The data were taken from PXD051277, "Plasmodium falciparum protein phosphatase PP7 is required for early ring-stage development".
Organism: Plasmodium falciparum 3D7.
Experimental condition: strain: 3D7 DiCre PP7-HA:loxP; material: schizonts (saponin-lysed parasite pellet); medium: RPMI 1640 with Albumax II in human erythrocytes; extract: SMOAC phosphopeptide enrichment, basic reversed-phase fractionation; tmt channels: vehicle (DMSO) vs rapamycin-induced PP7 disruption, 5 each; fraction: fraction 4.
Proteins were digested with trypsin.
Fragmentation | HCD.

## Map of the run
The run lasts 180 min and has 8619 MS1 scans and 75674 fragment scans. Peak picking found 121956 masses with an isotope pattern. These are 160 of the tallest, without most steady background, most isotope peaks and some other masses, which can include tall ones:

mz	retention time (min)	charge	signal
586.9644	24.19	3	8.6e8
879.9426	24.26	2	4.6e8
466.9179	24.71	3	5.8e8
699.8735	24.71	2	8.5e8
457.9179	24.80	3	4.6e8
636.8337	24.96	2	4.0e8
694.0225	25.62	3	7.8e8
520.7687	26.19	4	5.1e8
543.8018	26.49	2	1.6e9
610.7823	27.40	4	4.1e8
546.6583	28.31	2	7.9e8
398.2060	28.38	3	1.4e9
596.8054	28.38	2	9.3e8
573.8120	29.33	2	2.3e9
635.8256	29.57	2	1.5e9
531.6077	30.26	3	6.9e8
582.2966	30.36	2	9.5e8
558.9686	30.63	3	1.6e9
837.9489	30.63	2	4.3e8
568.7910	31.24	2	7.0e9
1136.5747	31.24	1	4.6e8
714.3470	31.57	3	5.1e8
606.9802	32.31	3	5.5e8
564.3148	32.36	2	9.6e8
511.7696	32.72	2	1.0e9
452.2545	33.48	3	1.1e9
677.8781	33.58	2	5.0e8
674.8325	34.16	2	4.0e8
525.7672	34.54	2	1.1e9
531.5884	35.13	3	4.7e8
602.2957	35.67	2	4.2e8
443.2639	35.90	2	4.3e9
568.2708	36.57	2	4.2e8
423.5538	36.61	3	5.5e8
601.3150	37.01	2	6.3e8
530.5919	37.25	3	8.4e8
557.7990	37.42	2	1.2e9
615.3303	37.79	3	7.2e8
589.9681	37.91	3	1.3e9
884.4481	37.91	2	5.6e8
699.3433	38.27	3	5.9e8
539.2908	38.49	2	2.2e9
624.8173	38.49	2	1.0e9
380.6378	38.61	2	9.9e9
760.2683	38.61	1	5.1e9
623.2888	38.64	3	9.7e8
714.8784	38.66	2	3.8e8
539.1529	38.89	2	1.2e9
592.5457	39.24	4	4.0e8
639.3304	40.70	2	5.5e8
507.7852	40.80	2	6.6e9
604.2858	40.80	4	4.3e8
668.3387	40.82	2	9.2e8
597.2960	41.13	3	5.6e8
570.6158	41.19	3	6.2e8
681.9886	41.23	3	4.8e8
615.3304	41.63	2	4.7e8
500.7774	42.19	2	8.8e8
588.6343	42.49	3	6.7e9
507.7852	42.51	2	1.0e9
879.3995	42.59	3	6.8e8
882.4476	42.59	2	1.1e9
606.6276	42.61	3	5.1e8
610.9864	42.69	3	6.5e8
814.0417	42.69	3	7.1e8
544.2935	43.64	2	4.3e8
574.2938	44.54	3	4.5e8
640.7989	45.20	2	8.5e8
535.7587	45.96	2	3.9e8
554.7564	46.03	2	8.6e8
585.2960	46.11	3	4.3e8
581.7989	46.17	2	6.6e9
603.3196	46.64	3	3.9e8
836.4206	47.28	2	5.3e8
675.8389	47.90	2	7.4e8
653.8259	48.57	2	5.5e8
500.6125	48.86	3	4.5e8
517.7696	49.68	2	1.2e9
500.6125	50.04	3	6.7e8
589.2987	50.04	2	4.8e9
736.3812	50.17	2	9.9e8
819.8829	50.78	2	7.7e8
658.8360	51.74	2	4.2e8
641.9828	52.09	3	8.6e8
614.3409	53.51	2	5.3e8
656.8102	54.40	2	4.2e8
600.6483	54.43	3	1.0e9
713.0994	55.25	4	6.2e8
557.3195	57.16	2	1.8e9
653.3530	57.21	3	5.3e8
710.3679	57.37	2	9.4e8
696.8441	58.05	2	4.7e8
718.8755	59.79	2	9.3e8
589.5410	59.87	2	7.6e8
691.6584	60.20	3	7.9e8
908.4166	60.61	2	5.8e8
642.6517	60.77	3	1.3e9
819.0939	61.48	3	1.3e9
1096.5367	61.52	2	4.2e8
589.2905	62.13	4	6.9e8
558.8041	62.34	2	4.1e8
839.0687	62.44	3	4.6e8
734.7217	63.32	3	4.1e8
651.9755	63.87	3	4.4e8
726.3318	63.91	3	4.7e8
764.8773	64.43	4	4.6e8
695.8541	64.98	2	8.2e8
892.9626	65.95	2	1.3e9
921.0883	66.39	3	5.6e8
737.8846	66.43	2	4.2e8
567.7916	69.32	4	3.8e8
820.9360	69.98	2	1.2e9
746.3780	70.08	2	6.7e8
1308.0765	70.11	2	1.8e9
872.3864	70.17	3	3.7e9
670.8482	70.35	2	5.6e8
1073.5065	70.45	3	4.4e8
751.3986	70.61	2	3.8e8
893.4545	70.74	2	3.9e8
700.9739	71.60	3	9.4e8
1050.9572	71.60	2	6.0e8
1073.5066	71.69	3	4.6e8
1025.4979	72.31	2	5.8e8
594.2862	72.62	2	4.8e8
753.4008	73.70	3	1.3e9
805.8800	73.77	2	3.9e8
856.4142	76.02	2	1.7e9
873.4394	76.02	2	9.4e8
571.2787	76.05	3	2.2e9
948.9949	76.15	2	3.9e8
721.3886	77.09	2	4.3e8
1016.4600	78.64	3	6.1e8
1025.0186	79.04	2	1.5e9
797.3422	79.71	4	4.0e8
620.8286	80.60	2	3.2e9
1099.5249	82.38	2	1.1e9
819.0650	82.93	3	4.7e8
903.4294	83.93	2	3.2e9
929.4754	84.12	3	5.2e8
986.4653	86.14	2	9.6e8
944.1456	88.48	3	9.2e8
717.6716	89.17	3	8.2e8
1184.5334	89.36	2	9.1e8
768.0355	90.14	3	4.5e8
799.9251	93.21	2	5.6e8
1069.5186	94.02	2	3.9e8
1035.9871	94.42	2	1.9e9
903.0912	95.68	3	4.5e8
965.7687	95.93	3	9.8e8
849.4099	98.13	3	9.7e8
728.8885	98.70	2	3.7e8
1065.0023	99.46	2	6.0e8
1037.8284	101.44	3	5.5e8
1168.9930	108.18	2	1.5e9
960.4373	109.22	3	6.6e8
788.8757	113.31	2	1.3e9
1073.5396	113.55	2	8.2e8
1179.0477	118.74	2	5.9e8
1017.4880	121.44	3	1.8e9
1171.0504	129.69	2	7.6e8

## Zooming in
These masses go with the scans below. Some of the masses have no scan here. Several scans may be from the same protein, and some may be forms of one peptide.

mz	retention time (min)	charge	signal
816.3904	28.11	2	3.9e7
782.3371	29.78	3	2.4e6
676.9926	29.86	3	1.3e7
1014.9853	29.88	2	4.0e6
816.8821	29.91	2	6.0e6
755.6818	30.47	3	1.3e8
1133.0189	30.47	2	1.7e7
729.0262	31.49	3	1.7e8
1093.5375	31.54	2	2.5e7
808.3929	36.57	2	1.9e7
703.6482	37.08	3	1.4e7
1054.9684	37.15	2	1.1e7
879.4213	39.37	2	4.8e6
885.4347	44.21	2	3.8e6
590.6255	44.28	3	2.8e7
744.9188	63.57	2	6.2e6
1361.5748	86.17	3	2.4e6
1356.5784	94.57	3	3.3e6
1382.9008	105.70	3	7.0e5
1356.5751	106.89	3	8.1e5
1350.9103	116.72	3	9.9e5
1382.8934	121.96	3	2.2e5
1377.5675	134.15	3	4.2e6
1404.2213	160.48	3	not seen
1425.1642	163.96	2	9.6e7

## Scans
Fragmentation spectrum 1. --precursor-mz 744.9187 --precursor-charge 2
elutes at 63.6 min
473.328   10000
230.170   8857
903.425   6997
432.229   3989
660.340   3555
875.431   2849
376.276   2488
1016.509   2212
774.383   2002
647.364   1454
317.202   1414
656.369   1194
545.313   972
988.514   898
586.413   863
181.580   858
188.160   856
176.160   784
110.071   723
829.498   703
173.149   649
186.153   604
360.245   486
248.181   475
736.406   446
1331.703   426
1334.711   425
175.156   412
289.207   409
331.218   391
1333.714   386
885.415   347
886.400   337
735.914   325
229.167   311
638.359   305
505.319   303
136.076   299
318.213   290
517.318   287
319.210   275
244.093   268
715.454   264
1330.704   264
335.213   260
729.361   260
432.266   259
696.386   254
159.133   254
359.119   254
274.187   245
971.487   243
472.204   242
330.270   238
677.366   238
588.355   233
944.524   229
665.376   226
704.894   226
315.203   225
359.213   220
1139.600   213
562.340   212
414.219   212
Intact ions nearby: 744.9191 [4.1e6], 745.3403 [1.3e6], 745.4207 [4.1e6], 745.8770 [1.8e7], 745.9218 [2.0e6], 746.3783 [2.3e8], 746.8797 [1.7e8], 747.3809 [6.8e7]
Matches:
* (tmt)-SDLDNEIPK(tmt) | very strong, 99%
Matched peaks: y1 at 376.276; y2 at 473.328; y3 at 586.413; y4 at 715.454; y5 at 829.498; y6 at 944.524; b1 at 317.202; b2 at 432.229; b3 at 545.313; b4 at 660.340; b5 at 774.383; b6 at 903.425; b7 at 1016.509; b2-H2O at 414.219; b6-H2O at 885.415; b6-NH3 at 886.400; a1 at 289.207; a3 at 517.318; a6 at 875.431; a7 at 988.514; prec-H2O^2+ at 735.914; prec-NH3^2+ at 736.406; internal NE at 244.093; internal DNE at 359.119; internal LDNE at 472.204; cleaved tag at 230.170

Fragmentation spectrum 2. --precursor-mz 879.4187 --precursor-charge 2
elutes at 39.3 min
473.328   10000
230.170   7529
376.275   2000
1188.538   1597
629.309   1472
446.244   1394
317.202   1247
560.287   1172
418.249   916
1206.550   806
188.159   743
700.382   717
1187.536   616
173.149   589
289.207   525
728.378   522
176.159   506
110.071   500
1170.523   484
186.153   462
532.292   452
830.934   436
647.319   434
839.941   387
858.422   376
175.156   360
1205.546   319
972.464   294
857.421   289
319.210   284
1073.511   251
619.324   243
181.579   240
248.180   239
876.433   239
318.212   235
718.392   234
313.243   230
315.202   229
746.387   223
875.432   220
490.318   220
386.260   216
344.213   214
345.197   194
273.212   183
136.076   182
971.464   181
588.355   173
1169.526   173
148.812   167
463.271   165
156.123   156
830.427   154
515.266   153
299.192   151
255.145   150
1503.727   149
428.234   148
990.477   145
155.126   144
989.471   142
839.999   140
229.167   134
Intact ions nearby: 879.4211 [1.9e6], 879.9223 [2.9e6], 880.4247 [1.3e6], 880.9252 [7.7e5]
Matches:
* (tmt)-SENSVENT(ph)DPK(tmt) | very strong, 99%
Matched peaks: y1 at 376.275; y2 at 473.328; y3 at 588.355; b1 at 317.202; b2 at 446.244; b3 at 560.287; b4 at 647.319; b5 at 746.387; b6 at 875.432; b7 at 989.471; b2-H2O at 428.234; b4-H2O at 629.309; b5-H2O at 728.378; b6-H2O at 857.421; b7-H2O at 971.464; b9-H3PO4 at 1187.536; a1 at 289.207; a2 at 418.249; a3 at 532.292; a4 at 619.324; a5 at 718.392; prec-H3PO4^2+ at 830.427; cleaved tag at 230.170; b6 M+1 at 876.433; b7 M+1 at 990.477

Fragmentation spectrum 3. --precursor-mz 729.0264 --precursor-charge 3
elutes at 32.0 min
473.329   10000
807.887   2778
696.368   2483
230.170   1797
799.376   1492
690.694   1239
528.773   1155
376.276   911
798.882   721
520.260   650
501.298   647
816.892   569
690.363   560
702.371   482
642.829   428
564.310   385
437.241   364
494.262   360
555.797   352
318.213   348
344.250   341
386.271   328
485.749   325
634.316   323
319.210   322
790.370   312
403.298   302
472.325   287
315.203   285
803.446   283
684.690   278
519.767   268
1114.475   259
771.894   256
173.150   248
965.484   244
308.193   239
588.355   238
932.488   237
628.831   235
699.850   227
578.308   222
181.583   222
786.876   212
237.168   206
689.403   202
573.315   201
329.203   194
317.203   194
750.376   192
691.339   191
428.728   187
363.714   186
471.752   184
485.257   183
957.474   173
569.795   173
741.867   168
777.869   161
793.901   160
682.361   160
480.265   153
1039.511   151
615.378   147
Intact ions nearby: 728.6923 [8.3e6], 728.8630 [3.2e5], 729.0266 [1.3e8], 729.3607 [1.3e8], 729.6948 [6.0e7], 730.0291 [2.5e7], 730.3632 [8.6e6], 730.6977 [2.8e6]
Relative to scan 2, the neutral mass is about 427.23 Da heavier. Recurring here: that scan's y1, y2 and y3.
Matches:
* (tmt)-RDRSENS(ph)VENTDPK(tmt) | moderate, 70%
* (tmt)-RDRS(ph)ENSVENTDPK(tmt) | very weak, 25%
Matched peaks under the best match: y1 at 376.276; y2 at 473.329; y2^2+ at 237.168; y3 at 588.355; y4 at 689.403; y5 at 803.446; y6 at 932.488; b1 at 386.271; b2 at 501.298; b3^2+ at 329.203; b5^2+ at 437.241; b6^2+ at 494.262; y12-H3PO4^2+ at 793.901; b4-H2O^2+ at 363.714; b5-NH3^2+ at 428.728; b6-H2O^2+ at 485.257; b6-NH3^2+ at 485.749; b7-H3PO4^2+ at 528.773; b8-H3PO4^2+ at 578.308; b9-H3PO4^2+ at 642.829; b10-H3PO4^2+ at 699.850; b11-H3PO4^2+ at 750.376; b12-H3PO4^2+ at 807.887; prec-H3PO4^3+ at 696.368; cleaved tag at 230.170

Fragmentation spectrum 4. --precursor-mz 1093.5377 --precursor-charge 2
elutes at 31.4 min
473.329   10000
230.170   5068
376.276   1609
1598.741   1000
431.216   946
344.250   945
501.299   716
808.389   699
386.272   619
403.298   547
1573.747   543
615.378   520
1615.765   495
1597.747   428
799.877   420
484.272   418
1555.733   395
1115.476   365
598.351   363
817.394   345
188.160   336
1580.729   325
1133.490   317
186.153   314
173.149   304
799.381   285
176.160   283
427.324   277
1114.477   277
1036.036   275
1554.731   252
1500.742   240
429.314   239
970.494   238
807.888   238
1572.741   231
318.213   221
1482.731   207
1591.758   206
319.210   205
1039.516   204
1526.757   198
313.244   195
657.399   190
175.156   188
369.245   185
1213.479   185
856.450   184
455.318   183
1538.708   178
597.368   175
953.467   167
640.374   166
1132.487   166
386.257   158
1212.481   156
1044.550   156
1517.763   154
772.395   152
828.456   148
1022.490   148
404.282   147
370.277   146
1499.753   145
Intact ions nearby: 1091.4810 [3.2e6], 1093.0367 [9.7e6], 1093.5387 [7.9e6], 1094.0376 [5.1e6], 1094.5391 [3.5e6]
Matches:
* (tmt)-RDRSENSVENT(ph)DPK(tmt) picked at isotope +1 | weak, 45%
* (tmt)-RDRSENS(ph)VENTDPK(tmt) picked at isotope +1 | very weak, 35%
Matched peaks under the best match: y1 at 376.276; y2 at 473.329; b1 at 386.272; b2 at 501.299; b3 at 657.399; y2-H2O at 455.318; b2-NH3 at 484.272; b3-NH3 at 640.374; b5-NH3 at 856.450; b6-NH3 at 970.494; b11-H3PO4 at 1499.753; b12-H3PO4^2+ at 807.888; cleaved tag at 230.170; b12-H3PO4^2+ M+1 at 808.389

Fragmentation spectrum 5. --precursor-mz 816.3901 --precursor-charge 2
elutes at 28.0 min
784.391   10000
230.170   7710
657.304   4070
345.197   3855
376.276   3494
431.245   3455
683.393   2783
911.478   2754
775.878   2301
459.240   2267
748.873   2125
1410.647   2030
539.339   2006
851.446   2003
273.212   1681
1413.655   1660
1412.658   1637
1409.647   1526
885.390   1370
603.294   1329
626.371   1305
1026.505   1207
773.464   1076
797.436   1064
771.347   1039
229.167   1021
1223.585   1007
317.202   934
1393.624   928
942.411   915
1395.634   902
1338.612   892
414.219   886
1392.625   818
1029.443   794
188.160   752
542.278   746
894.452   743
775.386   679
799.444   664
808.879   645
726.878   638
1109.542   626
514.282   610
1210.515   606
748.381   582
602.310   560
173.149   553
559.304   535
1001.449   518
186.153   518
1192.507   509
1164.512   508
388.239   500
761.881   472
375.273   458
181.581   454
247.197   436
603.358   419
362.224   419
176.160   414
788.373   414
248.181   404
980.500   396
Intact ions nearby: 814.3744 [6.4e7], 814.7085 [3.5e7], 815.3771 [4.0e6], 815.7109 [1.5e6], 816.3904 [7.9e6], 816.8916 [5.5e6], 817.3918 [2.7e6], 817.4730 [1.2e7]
Matches:
* (tmt)-DNM(ox)DNNGSYK(tmt) | very strong, 99%
Matched peaks: y1 at 376.276; y2 at 539.339; y3 at 626.371; y4 at 683.393; y5 at 797.436; y6 at 911.478; y7 at 1026.505; b1 at 345.197; b2 at 459.240; y6-NH3 at 894.452; y8-CH4SO at 1109.542; y9-CH4SO at 1223.585; b3-CH4SO at 542.278; b4-CH4SO at 657.304; b5-CH4SO at 771.347; b6-CH4SO at 885.390; b7-CH4SO at 942.411; b8-CH4SO at 1029.443; b9-CH4SO at 1192.507; a1 at 317.202; a2 at 431.245; prec-CH4SO^2+ at 784.391; cleaved tag at 230.170

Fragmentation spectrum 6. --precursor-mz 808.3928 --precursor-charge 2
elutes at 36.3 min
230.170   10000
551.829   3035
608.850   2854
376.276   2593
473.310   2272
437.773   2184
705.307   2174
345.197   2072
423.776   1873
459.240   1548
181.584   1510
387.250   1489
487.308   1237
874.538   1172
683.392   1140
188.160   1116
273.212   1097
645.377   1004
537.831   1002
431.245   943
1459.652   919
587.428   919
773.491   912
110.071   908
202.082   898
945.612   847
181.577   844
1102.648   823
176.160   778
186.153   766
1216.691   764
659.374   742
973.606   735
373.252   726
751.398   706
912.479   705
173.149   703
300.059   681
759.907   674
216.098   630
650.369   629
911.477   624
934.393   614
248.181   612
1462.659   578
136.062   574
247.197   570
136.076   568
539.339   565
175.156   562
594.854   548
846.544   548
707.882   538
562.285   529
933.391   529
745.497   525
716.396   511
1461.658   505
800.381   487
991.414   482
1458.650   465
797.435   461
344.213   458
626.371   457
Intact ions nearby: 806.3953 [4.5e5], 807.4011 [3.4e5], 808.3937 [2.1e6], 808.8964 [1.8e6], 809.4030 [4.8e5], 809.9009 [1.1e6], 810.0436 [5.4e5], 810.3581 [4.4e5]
Relative to scan 5, the neutral mass is about 15.99 Da lighter. Shared peaks include scan 5's b1, b2, y1, y2, y3, y4, y5 and y6.
Matches:
* (tmt)-DNMDNNGSYK(tmt) | very strong, 99%
Matched peaks: y1 at 376.276; y2 at 539.339; y3 at 626.371; y4 at 683.392; y5 at 797.435; y6 at 911.477; b1 at 345.197; b2 at 459.240; b4 at 705.307; b6 at 933.391; a2 at 431.245; a3 at 562.285; imm(Y) at 136.076; cleaved tag at 230.170; y6 M+1 at 912.479; b6 M+1 at 934.393

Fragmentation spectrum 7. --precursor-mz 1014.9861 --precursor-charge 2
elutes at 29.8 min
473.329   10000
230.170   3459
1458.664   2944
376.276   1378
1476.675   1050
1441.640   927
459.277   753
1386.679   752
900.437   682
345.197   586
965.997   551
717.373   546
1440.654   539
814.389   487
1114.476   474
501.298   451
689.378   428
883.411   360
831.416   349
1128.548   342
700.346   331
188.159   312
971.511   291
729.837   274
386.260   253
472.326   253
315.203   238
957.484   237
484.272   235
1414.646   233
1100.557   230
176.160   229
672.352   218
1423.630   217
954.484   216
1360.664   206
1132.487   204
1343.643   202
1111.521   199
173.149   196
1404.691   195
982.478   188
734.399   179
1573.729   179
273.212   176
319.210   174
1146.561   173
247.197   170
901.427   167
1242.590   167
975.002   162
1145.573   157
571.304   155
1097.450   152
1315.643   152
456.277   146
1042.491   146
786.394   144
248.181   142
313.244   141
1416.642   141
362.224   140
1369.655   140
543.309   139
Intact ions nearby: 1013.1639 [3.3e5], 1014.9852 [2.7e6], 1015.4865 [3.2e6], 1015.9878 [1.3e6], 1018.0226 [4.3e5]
Compared with scan 2, the neutral mass is about 271.13 Da heavier. The peaks in common include scan 2's y1 and y2. Shifted by that mass: that scan's b2 to 717.373 (b4 here), b3 to 831.416 (b5 here), b6 to 1146.561 (b8 here).
Matches:
* (tmt)-DRSENSVENT(ph)DPK(tmt) | very strong, 99%
Matched peaks: y1 at 376.276; y2 at 473.329; y5 at 883.411; y7 at 1111.521; b1 at 345.197; b2 at 501.298; b4 at 717.373; b5 at 831.416; b8 at 1146.561; b2-NH3 at 484.272; b3-NH3 at 571.304; b4-NH3 at 700.346; b5-NH3 at 814.389; b6-H2O at 900.437; b6-NH3 at 901.427; b8-H2O at 1128.548; b9-H2O at 1242.590; b10-H3PO4 at 1343.643; b11-H3PO4 at 1458.664; b11-H3PO4^2+ at 729.837; a4 at 689.378; prec-H3PO4^2+ at 965.997; cleaved tag at 230.170

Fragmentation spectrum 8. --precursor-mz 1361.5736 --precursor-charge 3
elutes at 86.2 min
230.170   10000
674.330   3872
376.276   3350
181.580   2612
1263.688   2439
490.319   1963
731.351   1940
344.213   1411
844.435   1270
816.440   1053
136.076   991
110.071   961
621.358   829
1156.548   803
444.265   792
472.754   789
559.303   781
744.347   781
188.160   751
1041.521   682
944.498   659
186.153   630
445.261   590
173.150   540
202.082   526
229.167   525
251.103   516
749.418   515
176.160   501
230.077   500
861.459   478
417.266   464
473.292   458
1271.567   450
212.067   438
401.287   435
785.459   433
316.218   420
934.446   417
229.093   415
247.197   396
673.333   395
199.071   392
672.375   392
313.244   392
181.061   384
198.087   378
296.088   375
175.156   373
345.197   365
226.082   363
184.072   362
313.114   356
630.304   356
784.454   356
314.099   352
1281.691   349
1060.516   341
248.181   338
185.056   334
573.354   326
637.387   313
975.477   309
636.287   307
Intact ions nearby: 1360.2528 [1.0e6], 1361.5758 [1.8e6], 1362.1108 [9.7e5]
Matches:
* (tmt)-NTNDGLM(ox)NDDM(ox)NSQYDSENS(ph)NLIDYEQMNK(tmt) | very weak, 25%
* (tmt)-NTNDGLM(ox)NDDM(ox)NSQYDS(ph)ENSNLIDYEQMNK(tmt) | very weak, 25%
* (tmt)-NTNDGLM(ox)NDDM(ox)NS(ph)QYDSENSNLIDYEQMNK(tmt) | very weak, 25%
* (tmt)-NTNDGLM(ox)NDDM(ox)NSQY(ph)DSENSNLIDYEQMNK(tmt) | very weak, 10%
Matched peaks under the best match: y1 at 376.276; y2 at 490.319; y3 at 621.358; y4 at 749.418; y6 at 1041.521; y7 at 1156.548; b1 at 344.213; b2 at 445.261; b3 at 559.303; b4 at 674.330; b5 at 731.351; b6 at 844.435; y2-NH3 at 473.292; b10-CH4SO at 1271.567; a1 at 316.218; a2 at 417.266; a6 at 816.440; imm(Y) at 136.076; cleaved tag at 230.170

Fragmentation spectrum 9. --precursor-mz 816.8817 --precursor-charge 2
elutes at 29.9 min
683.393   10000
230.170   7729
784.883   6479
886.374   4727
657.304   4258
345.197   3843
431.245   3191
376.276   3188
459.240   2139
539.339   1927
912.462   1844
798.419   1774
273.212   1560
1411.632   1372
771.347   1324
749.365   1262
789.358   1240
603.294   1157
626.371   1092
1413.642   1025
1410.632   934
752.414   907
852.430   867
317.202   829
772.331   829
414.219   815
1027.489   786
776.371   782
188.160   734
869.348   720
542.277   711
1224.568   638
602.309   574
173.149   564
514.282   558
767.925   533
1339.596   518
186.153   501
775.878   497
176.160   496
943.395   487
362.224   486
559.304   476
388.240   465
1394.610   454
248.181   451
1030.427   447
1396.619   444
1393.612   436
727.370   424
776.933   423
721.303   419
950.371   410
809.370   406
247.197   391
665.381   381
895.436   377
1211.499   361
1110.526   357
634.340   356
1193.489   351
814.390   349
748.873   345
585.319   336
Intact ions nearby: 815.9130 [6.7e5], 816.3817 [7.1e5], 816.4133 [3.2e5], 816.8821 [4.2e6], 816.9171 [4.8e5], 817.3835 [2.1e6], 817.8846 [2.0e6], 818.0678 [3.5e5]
Relative to scan 5, this peptide measures about 0.98 Da heavier. Recurring here: scan 5's b1, b2, y1, y2, y3 and y4. Moved by the same mass: that scan's y5 to 798.419, y6 to 912.462, y7 to 1027.489.
Matches:
* (tmt)-DNM(ox)DNN(deam)GSYK(tmt) | very strong, 99%
Matched peaks: y1 at 376.276; y2 at 539.339; y3 at 626.371; y4 at 683.393; y5 at 798.419; y6 at 912.462; y7 at 1027.489; b1 at 345.197; b2 at 459.240; b4 at 721.303; b6 at 950.371; y4-H2O at 665.381; y6-NH3 at 895.436; y8-CH4SO at 1110.526; y9-CH4SO at 1224.568; b3-CH4SO at 542.277; b4-CH4SO at 657.304; b5-CH4SO at 771.347; b6-CH4SO at 886.374; b7-CH4SO at 943.395; b8-CH4SO at 1030.427; b9-CH4SO at 1193.489; a1 at 317.202; a2 at 431.245; prec-CH4SO^2+ at 784.883; cleaved tag at 230.170

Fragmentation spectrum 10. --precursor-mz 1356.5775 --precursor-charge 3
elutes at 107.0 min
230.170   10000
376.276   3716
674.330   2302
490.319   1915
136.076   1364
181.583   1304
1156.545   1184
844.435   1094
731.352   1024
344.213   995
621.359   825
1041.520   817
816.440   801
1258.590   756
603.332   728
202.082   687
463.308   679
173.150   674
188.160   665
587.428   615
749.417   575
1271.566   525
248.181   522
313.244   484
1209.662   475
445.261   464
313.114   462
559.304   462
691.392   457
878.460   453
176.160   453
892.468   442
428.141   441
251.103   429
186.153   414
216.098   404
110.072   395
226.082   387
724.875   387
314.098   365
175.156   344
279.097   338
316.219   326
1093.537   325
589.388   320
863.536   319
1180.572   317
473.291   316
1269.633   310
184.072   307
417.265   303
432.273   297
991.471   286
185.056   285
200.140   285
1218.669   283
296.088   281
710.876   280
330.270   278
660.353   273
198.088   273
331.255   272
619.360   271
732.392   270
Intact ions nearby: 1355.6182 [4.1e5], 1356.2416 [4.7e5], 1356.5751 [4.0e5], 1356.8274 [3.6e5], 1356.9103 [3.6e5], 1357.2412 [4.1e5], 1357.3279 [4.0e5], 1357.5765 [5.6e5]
Matches:
* (tmt)-NTNDGLM(ox)NDDMNSQYDSENS(ph)NLIDYEQMNK(tmt) picked at isotope +1 | very weak, 30%
* (tmt)-NTNDGLM(ox)NDDMNSQYDS(ph)ENSNLIDYEQMNK(tmt) picked at isotope +1 | very weak, 30%
* (tmt)-NTNDGLM(ox)NDDMNS(ph)QYDSENSNLIDYEQMNK(tmt) picked at isotope +1 | very weak, 25%
* (tmt)-NTNDGLM(ox)NDDMNSQY(ph)DSENSNLIDYEQMNK(tmt) picked at isotope +1 | very weak, 10%
Matched peaks under the best match: y1 at 376.276; y2 at 490.319; y3 at 621.359; y4 at 749.417; y5 at 878.460; y6 at 1041.520; y7 at 1156.545; y8 at 1269.633; b1 at 344.213; b2 at 445.261; b3 at 559.304; b4 at 674.330; b5 at 731.352; b6 at 844.435; b7 at 991.471; y2-NH3 at 473.291; y4-NH3 at 732.392; b10-CH4SO at 1271.566; a1 at 316.219; a2 at 417.265; a6 at 816.440; imm(Y) at 136.076; cleaved tag at 230.170

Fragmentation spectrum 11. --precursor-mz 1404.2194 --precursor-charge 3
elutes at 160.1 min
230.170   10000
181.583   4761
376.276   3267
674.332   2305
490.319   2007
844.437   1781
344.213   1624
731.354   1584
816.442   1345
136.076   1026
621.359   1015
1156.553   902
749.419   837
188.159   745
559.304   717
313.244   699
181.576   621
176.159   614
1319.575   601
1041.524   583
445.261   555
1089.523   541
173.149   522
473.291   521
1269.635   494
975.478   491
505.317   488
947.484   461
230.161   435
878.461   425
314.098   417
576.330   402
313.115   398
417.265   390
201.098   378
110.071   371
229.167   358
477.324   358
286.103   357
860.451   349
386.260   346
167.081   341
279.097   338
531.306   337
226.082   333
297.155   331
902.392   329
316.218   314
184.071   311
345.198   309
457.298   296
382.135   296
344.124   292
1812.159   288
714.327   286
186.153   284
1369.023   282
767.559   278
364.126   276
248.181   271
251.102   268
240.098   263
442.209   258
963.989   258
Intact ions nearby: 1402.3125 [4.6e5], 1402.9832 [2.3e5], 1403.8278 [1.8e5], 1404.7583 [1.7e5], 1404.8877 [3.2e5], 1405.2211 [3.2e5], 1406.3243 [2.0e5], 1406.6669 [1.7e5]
Matches:
* (tmt)-NTNDGLMNDDMNS(ph)QYDS(ph)ENS(ph)NLIDYEQMNK(tmt) | weak, 40%
* (tmt)-NTNDGLMNDDMNS(ph)QY(ph)DSENS(ph)NLIDYEQMNK(tmt) | very weak, 20%
* (tmt)-NTNDGLMNDDMNSQY(ph)DS(ph)ENS(ph)NLIDYEQMNK(tmt) | very weak, 20%
* (tmt)-NTNDGLMNDDMNS(ph)QY(ph)DS(ph)ENSNLIDYEQMNK(tmt) | very weak, 20%
Matched peaks under the best match: y1 at 376.276; y2 at 490.319; y3 at 621.359; y4 at 749.419; y5 at 878.461; y6 at 1041.524; y7 at 1156.553; y8 at 1269.635; b1 at 344.213; b2 at 445.261; b3 at 559.304; b4 at 674.332; b5 at 731.354; b6 at 844.437; b7 at 975.478; b8 at 1089.523; b10 at 1319.575; y2-NH3 at 473.291; y5-H2O at 860.451; b5-NH3 at 714.327; a1 at 316.218; a2 at 417.265; a3 at 531.306; a6 at 816.442; a7 at 947.484; internal YD-CO at 251.102; internal YD at 279.097; imm(Y) at 136.076; cleaved tag at 230.170

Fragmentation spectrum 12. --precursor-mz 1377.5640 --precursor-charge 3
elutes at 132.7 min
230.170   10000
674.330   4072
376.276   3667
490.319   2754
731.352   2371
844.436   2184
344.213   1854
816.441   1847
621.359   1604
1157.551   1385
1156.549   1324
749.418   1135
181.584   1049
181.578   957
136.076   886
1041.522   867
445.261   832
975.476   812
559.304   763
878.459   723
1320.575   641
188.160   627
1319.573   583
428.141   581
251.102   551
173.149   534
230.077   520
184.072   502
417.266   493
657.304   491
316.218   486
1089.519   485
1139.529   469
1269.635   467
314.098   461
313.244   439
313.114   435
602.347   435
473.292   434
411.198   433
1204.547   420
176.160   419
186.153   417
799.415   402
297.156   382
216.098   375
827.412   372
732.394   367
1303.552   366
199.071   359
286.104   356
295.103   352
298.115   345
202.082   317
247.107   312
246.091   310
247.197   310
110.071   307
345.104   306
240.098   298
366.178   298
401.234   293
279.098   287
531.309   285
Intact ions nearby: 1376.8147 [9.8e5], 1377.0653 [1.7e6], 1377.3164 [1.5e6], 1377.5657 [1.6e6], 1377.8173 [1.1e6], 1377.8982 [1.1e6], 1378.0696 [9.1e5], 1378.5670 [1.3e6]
Matches:
* (tmt)-NTNDGLMNDDMNSQYDS(ph)ENS(ph)NLIDYEQMNK(tmt) | very weak, 20%
* (tmt)-NTNDGLMNDDMNS(ph)QYDS(ph)ENSNLIDYEQMNK(tmt) | very weak, 20%
* (tmt)-NTNDGLMNDDMNS(ph)QYDSENS(ph)NLIDYEQMNK(tmt) | very weak, 20%
* (tmt)-NTNDGLMNDDMNSQY(ph)DSENS(ph)NLIDYEQMNK(tmt) | very weak, 10%
Matched peaks under the best match: y1 at 376.276; y2 at 490.319; y3 at 621.359; y4 at 749.418; y5 at 878.459; y6 at 1041.522; y7 at 1156.549; y8 at 1269.635; b1 at 344.213; b2 at 445.261; b3 at 559.304; b4 at 674.330; b5 at 731.352; b6 at 844.436; b7 at 975.476; b8 at 1089.519; b9 at 1204.547; b10 at 1319.573; y2-NH3 at 473.292; y4-NH3 at 732.394; y7-NH3 at 1139.529; b4-NH3 at 657.304; b6-NH3 at 827.412; a1 at 316.218; a2 at 417.266; a3 at 531.309; a6 at 816.441; internal NS-H2O at 184.072; internal NS at 202.082; internal TN at 216.098; internal ND at 230.077; internal MN at 246.091; internal YD-CO at 251.102; internal YD at 279.098; internal NDD at 345.104; imm(Y) at 136.076; cleaved tag at 230.170; y7 M+1 at 1157.551; b10 M+1 at 1320.575

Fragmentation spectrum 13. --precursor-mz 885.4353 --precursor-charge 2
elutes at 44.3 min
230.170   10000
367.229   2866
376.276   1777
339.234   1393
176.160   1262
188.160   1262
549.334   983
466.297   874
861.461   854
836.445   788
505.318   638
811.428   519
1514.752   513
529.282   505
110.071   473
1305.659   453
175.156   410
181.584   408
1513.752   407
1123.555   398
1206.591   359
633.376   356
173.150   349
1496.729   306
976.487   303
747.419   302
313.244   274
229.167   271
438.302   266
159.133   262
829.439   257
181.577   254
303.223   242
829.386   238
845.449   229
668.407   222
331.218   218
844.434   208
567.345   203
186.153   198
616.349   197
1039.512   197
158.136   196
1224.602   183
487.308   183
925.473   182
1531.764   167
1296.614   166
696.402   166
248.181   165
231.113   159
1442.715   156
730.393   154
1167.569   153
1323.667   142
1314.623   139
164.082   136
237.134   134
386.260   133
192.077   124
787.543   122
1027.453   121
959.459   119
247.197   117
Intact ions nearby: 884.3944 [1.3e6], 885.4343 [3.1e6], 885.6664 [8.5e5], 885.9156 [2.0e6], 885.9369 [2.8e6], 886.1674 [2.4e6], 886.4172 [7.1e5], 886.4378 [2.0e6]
Matches:
* (tmt)-HVT(ph)FDNNQEK(tmt) | very strong, 99%
Matched peaks: y1 at 376.276; y2 at 505.318; y3 at 633.376; y4 at 747.419; y5 at 861.461; y6 at 976.487; y7 at 1123.555; b1 at 367.229; b2 at 466.297; y2-H2O at 487.308; y3-NH3 at 616.349; y4-NH3 at 730.393; y5-NH3 at 844.434; y6-NH3 at 959.459; y8-H3PO4 at 1206.591; y9-H3PO4 at 1305.659; b3-H3PO4 at 549.334; b4-H3PO4 at 696.402; b5-H3PO4 at 811.428; b6-H3PO4 at 925.473; b7-H3PO4 at 1039.512; b8-H3PO4 at 1167.569; b9-H3PO4 at 1296.614; a1 at 339.234; a2 at 438.302; prec-H3PO4^2+ at 836.445; imm(H) at 110.071; cleaved tag at 230.170

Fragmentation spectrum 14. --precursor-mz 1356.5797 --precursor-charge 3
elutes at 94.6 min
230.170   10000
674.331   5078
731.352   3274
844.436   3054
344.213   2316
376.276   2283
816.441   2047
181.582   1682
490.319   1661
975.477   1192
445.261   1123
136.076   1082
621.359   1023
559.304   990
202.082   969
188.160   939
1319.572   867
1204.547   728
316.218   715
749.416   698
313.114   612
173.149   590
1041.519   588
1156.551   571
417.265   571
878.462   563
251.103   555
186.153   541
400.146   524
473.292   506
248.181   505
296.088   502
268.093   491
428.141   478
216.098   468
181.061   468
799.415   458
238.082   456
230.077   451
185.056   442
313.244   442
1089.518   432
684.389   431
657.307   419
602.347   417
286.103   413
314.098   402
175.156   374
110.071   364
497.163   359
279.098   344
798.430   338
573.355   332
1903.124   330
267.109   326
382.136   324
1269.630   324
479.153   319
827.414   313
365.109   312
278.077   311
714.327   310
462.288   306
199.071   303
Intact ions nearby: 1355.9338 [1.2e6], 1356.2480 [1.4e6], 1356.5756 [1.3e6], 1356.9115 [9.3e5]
Matches:
* (tmt)-NTNDGLMNDDM(ox)NSQY(ph)DSENSNLIDYEQMNK(tmt) picked at isotope +1 | very weak, 30%
* (tmt)-NTNDGLMNDDM(ox)NSQYDSENS(ph)NLIDYEQMNK(tmt) picked at isotope +1 | very weak, 25%
* (tmt)-NTNDGLMNDDM(ox)NSQYDS(ph)ENSNLIDYEQMNK(tmt) picked at isotope +1 | very weak, 20%
* (tmt)-NTNDGLMNDDM(ox)NS(ph)QYDSENSNLIDYEQMNK(tmt) picked at isotope +1 | very weak, 20%
Matched peaks under the best match: y1 at 376.276; y2 at 490.319; y3 at 621.359; y4 at 749.416; y5 at 878.462; y6 at 1041.519; y7 at 1156.551; y8 at 1269.630; b1 at 344.213; b2 at 445.261; b3 at 559.304; b4 at 674.331; b5 at 731.352; b6 at 844.436; b7 at 975.477; b8 at 1089.518; b9 at 1204.547; b10 at 1319.572; y2-NH3 at 473.292; b4-NH3 at 657.307; b5-NH3 at 714.327; b6-NH3 at 827.414; a1 at 316.218; a2 at 417.265; a6 at 816.441; internal NS at 202.082; internal TN at 216.098; internal ND at 230.077; internal DY-CO at 251.103; internal DY at 279.098; imm(Y) at 136.076; cleaved tag at 230.170

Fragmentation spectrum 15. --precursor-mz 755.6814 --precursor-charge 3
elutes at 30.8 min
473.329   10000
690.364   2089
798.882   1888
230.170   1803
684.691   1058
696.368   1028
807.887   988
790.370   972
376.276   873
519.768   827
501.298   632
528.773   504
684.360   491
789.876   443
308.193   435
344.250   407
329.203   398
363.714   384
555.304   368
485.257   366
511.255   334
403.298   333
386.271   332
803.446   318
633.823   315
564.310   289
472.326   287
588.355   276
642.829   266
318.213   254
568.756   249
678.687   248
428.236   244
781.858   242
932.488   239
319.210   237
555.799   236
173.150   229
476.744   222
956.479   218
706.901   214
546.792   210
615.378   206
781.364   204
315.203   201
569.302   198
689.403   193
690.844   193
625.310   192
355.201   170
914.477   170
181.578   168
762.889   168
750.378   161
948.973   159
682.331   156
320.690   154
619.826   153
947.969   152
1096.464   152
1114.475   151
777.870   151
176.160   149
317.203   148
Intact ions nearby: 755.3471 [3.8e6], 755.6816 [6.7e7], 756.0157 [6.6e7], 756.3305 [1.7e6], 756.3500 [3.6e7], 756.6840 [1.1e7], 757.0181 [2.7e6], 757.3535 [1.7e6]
Relative to scan 2, this peptide measures about 507.20 Da heavier. The peaks in common include that scan's y1, y2 and y3.
Matches:
* (tmt)-RDRS(ph)ENS(ph)VENTDPK(tmt) | strong, 95%
Matched peaks: y1 at 376.276; y2 at 473.329; y3 at 588.355; y4 at 689.403; y5 at 803.446; y6 at 932.488; b1 at 386.271; b2 at 501.298; b3^2+ at 329.203; y6-H2O at 914.477; b3-NH3^2+ at 320.690; b4-H3PO4^2+ at 363.714; b5-H3PO4^2+ at 428.236; b6-H3PO4^2+ at 485.257; b7-H3PO4^2+ at 568.756; cleaved tag at 230.170

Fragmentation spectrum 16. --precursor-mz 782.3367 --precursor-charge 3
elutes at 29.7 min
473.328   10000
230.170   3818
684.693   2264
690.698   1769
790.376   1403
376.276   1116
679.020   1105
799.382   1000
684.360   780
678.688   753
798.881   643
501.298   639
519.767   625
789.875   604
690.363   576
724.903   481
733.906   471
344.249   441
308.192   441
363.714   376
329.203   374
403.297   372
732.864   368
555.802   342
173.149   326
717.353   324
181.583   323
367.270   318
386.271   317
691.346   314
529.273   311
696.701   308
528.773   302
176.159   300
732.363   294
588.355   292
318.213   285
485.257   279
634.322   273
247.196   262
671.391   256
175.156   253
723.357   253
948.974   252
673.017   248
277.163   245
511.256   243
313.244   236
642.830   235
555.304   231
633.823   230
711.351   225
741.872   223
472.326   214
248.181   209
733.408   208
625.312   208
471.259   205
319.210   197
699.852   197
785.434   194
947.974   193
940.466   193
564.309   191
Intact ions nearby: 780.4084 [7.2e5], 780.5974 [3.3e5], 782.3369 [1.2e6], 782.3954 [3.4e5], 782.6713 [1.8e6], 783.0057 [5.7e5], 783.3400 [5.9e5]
Compared with scan 15, the neutral mass is about 79.97 Da heavier. The peaks in common include scan 15's b1, b2, b3^2+, y1, y2 and y3.
Matches:
* (tmt)-RDRS(ph)ENS(ph)VENT(ph)DPK(tmt) | strong, 95%
Matched peaks: y1 at 376.276; y2 at 473.328; y3 at 588.355; b1 at 386.271; b2 at 501.298; b3^2+ at 329.203; y4-H3PO4 at 671.391; y5-H3PO4 at 785.434; b4-H3PO4^2+ at 363.714; b6-H3PO4^2+ at 485.257; cleaved tag at 230.170

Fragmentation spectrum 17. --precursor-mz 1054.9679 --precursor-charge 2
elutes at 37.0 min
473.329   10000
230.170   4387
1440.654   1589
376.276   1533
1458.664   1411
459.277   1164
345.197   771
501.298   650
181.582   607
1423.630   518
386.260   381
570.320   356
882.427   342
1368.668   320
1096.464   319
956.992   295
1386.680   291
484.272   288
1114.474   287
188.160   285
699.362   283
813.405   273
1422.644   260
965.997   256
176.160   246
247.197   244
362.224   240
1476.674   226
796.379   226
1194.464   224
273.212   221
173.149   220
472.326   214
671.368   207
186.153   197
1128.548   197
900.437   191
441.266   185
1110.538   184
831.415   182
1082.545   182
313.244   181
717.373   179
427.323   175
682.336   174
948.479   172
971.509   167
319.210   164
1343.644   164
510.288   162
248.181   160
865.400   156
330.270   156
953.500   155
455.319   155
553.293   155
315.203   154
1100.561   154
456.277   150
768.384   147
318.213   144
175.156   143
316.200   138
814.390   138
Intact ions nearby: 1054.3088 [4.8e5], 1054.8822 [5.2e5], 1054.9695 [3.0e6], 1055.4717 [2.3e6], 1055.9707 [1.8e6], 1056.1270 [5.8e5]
Compared with scan 7, the neutral mass is about 79.96 Da heavier. The peaks in common include that scan's b1, b2, b4, b5, y1 and y2.
Matches:
* (tmt)-DRSENS(ph)VENT(ph)DPK(tmt) | very strong, 99%
Matched peaks: y1 at 376.276; y2 at 473.329; b1 at 345.197; b2 at 501.298; b4 at 717.373; b5 at 831.415; y2-H2O at 455.319; y5-H2O at 865.400; b2-NH3 at 484.272; b3-H2O at 570.320; b4-H2O at 699.362; b5-H2O at 813.405; b5-NH3 at 814.390; b6-H3PO4 at 900.437; b8-H3PO4 at 1128.548; cleaved tag at 230.170

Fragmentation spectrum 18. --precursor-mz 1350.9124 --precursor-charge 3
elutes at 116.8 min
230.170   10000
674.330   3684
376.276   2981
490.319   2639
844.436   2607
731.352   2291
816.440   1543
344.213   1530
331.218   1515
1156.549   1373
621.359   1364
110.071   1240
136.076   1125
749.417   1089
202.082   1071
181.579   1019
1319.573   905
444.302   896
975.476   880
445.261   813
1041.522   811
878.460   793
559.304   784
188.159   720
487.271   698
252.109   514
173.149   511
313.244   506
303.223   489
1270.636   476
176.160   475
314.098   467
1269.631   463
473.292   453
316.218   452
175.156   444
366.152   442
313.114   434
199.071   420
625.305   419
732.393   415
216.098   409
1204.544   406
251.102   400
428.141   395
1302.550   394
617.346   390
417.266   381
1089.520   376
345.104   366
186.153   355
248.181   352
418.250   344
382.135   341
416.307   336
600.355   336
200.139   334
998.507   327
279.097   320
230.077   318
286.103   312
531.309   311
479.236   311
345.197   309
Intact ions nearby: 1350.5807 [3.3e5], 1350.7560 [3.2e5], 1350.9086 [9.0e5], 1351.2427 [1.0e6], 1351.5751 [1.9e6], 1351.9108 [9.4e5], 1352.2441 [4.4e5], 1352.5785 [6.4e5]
Matches:
* (tmt)-NTNDGLMNDDMNSQYDSENS(ph)NLIDYEQMNK(tmt) | very weak, 30%
* (tmt)-NTNDGLMNDDMNSQYDS(ph)ENSNLIDYEQMNK(tmt) | very weak, 30%
* (tmt)-NTNDGLMNDDMNS(ph)QYDSENSNLIDYEQMNK(tmt) | very weak, 25%
* (tmt)-NTNDGLMNDDMNSQY(ph)DSENSNLIDYEQMNK(tmt) | very weak, 10%
Matched peaks under the best match: y1 at 376.276; y2 at 490.319; y3 at 621.359; y4 at 749.417; y5 at 878.460; y6 at 1041.522; y7 at 1156.549; y8 at 1269.631; b1 at 344.213; b2 at 445.261; b3 at 559.304; b4 at 674.330; b5 at 731.352; b6 at 844.436; b7 at 975.476; b8 at 1089.520; b9 at 1204.544; b10 at 1319.573; y2-NH3 at 473.292; y4-NH3 at 732.393; b10-NH3 at 1302.550; a1 at 316.218; a2 at 417.266; a3 at 531.309; a6 at 816.440; internal NS at 202.082; internal TN at 216.098; internal ND at 230.077; internal YD-CO at 251.102; internal YD at 279.097; internal NDD at 345.104; imm(Y) at 136.076; cleaved tag at 230.170; y8 M+1 at 1270.636

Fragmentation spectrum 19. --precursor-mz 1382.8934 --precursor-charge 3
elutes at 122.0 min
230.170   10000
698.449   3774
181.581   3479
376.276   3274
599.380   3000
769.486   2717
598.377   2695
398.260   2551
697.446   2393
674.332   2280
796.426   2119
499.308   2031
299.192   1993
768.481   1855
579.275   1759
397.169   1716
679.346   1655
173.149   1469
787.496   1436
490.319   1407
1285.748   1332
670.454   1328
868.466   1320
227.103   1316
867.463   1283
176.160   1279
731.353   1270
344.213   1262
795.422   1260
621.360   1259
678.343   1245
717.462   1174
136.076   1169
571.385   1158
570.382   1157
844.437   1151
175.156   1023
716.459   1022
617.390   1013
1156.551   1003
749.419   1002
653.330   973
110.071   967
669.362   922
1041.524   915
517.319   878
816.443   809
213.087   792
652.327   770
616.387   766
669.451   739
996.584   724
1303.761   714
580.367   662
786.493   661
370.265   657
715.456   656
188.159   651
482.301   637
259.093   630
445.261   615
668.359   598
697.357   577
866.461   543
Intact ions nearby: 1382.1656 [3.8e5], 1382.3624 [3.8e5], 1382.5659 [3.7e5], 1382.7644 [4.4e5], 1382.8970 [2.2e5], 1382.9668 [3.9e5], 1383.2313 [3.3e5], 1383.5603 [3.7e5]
Matches:
* (tmt)-NTNDGLM(ox)NDDMNS(ph)QYDS(ph)ENSNLIDYEQMNK(tmt) | very weak, 20%
* (tmt)-NTNDGLM(ox)NDDMNSQYDS(ph)ENS(ph)NLIDYEQMNK(tmt) | very weak, 15%
* (tmt)-NTNDGLM(ox)NDDMNS(ph)QYDSENS(ph)NLIDYEQMNK(tmt) | very weak, 15%
* (tmt)-NTNDGLM(ox)NDDMNS(ph)QY(ph)DSENSNLIDYEQMNK(tmt) | very weak, 10%
Matched peaks under the best match: y1 at 376.276; y2 at 490.319; y3 at 621.360; y4 at 749.419; y6 at 1041.524; y7 at 1156.551; b1 at 344.213; b2 at 445.261; b4 at 674.332; b5 at 731.353; b6 at 844.437; a6 at 816.443; imm(Y) at 136.076; cleaved tag at 230.170

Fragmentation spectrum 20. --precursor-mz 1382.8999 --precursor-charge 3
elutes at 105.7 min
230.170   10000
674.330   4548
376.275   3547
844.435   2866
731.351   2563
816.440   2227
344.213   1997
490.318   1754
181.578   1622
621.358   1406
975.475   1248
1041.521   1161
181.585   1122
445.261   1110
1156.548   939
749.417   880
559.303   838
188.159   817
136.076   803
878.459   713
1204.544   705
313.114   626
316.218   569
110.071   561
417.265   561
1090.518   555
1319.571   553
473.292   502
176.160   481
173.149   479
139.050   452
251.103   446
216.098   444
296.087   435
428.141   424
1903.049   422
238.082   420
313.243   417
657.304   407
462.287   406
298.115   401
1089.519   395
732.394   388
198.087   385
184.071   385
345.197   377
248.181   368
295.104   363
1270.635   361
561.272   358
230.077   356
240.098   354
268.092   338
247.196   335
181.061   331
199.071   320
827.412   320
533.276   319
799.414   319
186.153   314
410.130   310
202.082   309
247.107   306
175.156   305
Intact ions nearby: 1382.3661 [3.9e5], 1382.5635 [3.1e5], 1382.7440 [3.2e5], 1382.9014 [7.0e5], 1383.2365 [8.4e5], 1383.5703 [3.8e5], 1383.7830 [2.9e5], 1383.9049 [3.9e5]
Matches:
* (tmt)-NTNDGLMNDDM(ox)NSQYDS(ph)ENS(ph)NLIDYEQMNK(tmt) | very weak, 20%
* (tmt)-NTNDGLMNDDM(ox)NS(ph)QYDS(ph)ENSNLIDYEQMNK(tmt) | very weak, 20%
* (tmt)-NTNDGLMNDDM(ox)NS(ph)QYDSENS(ph)NLIDYEQMNK(tmt) | very weak, 20%
* (tmt)-NTNDGLMNDDM(ox)NSQY(ph)DSENS(ph)NLIDYEQMNK(tmt) | very weak, 10%
Matched peaks under the best match: y1 at 376.275; y2 at 490.318; y3 at 621.358; y4 at 749.417; y5 at 878.459; y6 at 1041.521; y7 at 1156.548; b1 at 344.213; b2 at 445.261; b3 at 559.303; b4 at 674.330; b5 at 731.351; b6 at 844.435; b7 at 975.475; b8 at 1089.519; b9 at 1204.544; b10 at 1319.571; y2-NH3 at 473.292; y4-NH3 at 732.394; b4-NH3 at 657.304; b6-NH3 at 827.412; a1 at 316.218; a2 at 417.265; a6 at 816.440; internal NS-H2O at 184.071; internal TN-H2O at 198.087; internal NS at 202.082; internal TN at 216.098; internal ND at 230.077; imm(Y) at 136.076; cleaved tag at 230.170

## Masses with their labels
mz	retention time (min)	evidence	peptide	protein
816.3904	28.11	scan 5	(tmt)-DNM(ox)DNNGSYK(tmt)	Nucleosome assembly protein (Q8I2W3)
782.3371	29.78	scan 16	(tmt)-RDRS(ph)ENS(ph)VENT(ph)DPK(tmt)	Nucleosome assembly protein (Q8I2W3)
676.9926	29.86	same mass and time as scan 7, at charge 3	(tmt)-DRSENSVENT(ph)DPK(tmt)	Nucleosome assembly protein (Q8I2W3)
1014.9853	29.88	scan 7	(tmt)-DRSENSVENT(ph)DPK(tmt)	Nucleosome assembly protein (Q8I2W3)
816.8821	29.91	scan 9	(tmt)-DNM(ox)DNN(deam)GSYK(tmt)	Nucleosome assembly protein (Q8I2W3)
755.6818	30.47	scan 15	(tmt)-RDRS(ph)ENS(ph)VENTDPK(tmt)	Nucleosome assembly protein (Q8I2W3)
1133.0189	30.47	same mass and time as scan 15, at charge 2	(tmt)-RDRS(ph)ENS(ph)VENTDPK(tmt)	Nucleosome assembly protein (Q8I2W3)
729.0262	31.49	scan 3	(tmt)-RDRSENS(ph)VENTDPK(tmt) (site uncertain)	Nucleosome assembly protein (Q8I2W3)
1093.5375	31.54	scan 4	(tmt)-RDRSENSVENT(ph)DPK(tmt) picked at isotope +1 (only a guess)	Nucleosome assembly protein (Q8I2W3), if the peptide is right
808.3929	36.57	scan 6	(tmt)-DNMDNNGSYK(tmt)	Nucleosome assembly protein (Q8I2W3)
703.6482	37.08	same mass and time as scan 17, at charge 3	(tmt)-DRSENS(ph)VENT(ph)DPK(tmt)	Nucleosome assembly protein (Q8I2W3)
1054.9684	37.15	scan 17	(tmt)-DRSENS(ph)VENT(ph)DPK(tmt)	Nucleosome assembly protein (Q8I2W3)
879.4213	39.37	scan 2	(tmt)-SENSVENT(ph)DPK(tmt)	Nucleosome assembly protein (Q8I2W3)
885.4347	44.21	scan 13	(tmt)-HVT(ph)FDNNQEK(tmt)	Nucleosome assembly protein (Q8I2W3)
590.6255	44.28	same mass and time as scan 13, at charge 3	(tmt)-HVT(ph)FDNNQEK(tmt)	Nucleosome assembly protein (Q8I2W3)
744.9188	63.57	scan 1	(tmt)-SDLDNEIPK(tmt)	Nucleosome assembly protein (Q8I2W3)
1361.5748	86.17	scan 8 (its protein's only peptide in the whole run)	(tmt)-NTNDGLM(ox)NDDM(ox)NSQYDSENS(ph)NLIDYEQMNK(tmt) (site uncertain)	RNA-binding protein, putative (Q8IL17) (rests on one peptide)
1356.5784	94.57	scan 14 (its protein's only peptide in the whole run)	(tmt)-NTNDGLMNDDM(ox)NSQY(ph)DSENSNLIDYEQMNK(tmt) picked at isotope +1 (site uncertain)	RNA-binding protein, putative (Q8IL17) (rests on one peptide)
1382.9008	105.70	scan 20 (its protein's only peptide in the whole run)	(tmt)-NTNDGLMNDDM(ox)NSQYDS(ph)ENS(ph)NLIDYEQMNK(tmt) (only a guess)	RNA-binding protein, putative (Q8IL17), if the peptide is right (rests on one peptide)
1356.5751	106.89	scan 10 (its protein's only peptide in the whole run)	(tmt)-NTNDGLM(ox)NDDMNSQYDSENS(ph)NLIDYEQMNK(tmt) picked at isotope +1 (site uncertain)	RNA-binding protein, putative (Q8IL17) (rests on one peptide)
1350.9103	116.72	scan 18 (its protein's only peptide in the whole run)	(tmt)-NTNDGLMNDDMNSQYDSENS(ph)NLIDYEQMNK(tmt) (site uncertain)	RNA-binding protein, putative (Q8IL17) (rests on one peptide)
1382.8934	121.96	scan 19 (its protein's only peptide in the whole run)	(tmt)-NTNDGLM(ox)NDDMNS(ph)QYDS(ph)ENSNLIDYEQMNK(tmt) (only a guess)	RNA-binding protein, putative (Q8IL17), if the peptide is right (rests on one peptide)
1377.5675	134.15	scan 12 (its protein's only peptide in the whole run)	(tmt)-NTNDGLMNDDMNSQYDS(ph)ENS(ph)NLIDYEQMNK(tmt) (only a guess)	RNA-binding protein, putative (Q8IL17), if the peptide is right (rests on one peptide)
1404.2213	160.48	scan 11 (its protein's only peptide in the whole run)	(tmt)-NTNDGLMNDDMNS(ph)QYDS(ph)ENS(ph)NLIDYEQMNK(tmt) (site uncertain)	RNA-binding protein, putative (Q8IL17) (rests on one peptide)
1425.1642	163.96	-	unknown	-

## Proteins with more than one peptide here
- Scans 1, 2, 3, 5, 6, 7, 9, 13, 15, 16 and 17: 6 peptides of Nucleosome assembly protein (PF3D7_0919000, Q8I2W3). These scans cover residues 3-16, 111-120, 141-150 and 174-182 of its 269 residues. Scan 4 may belong here too.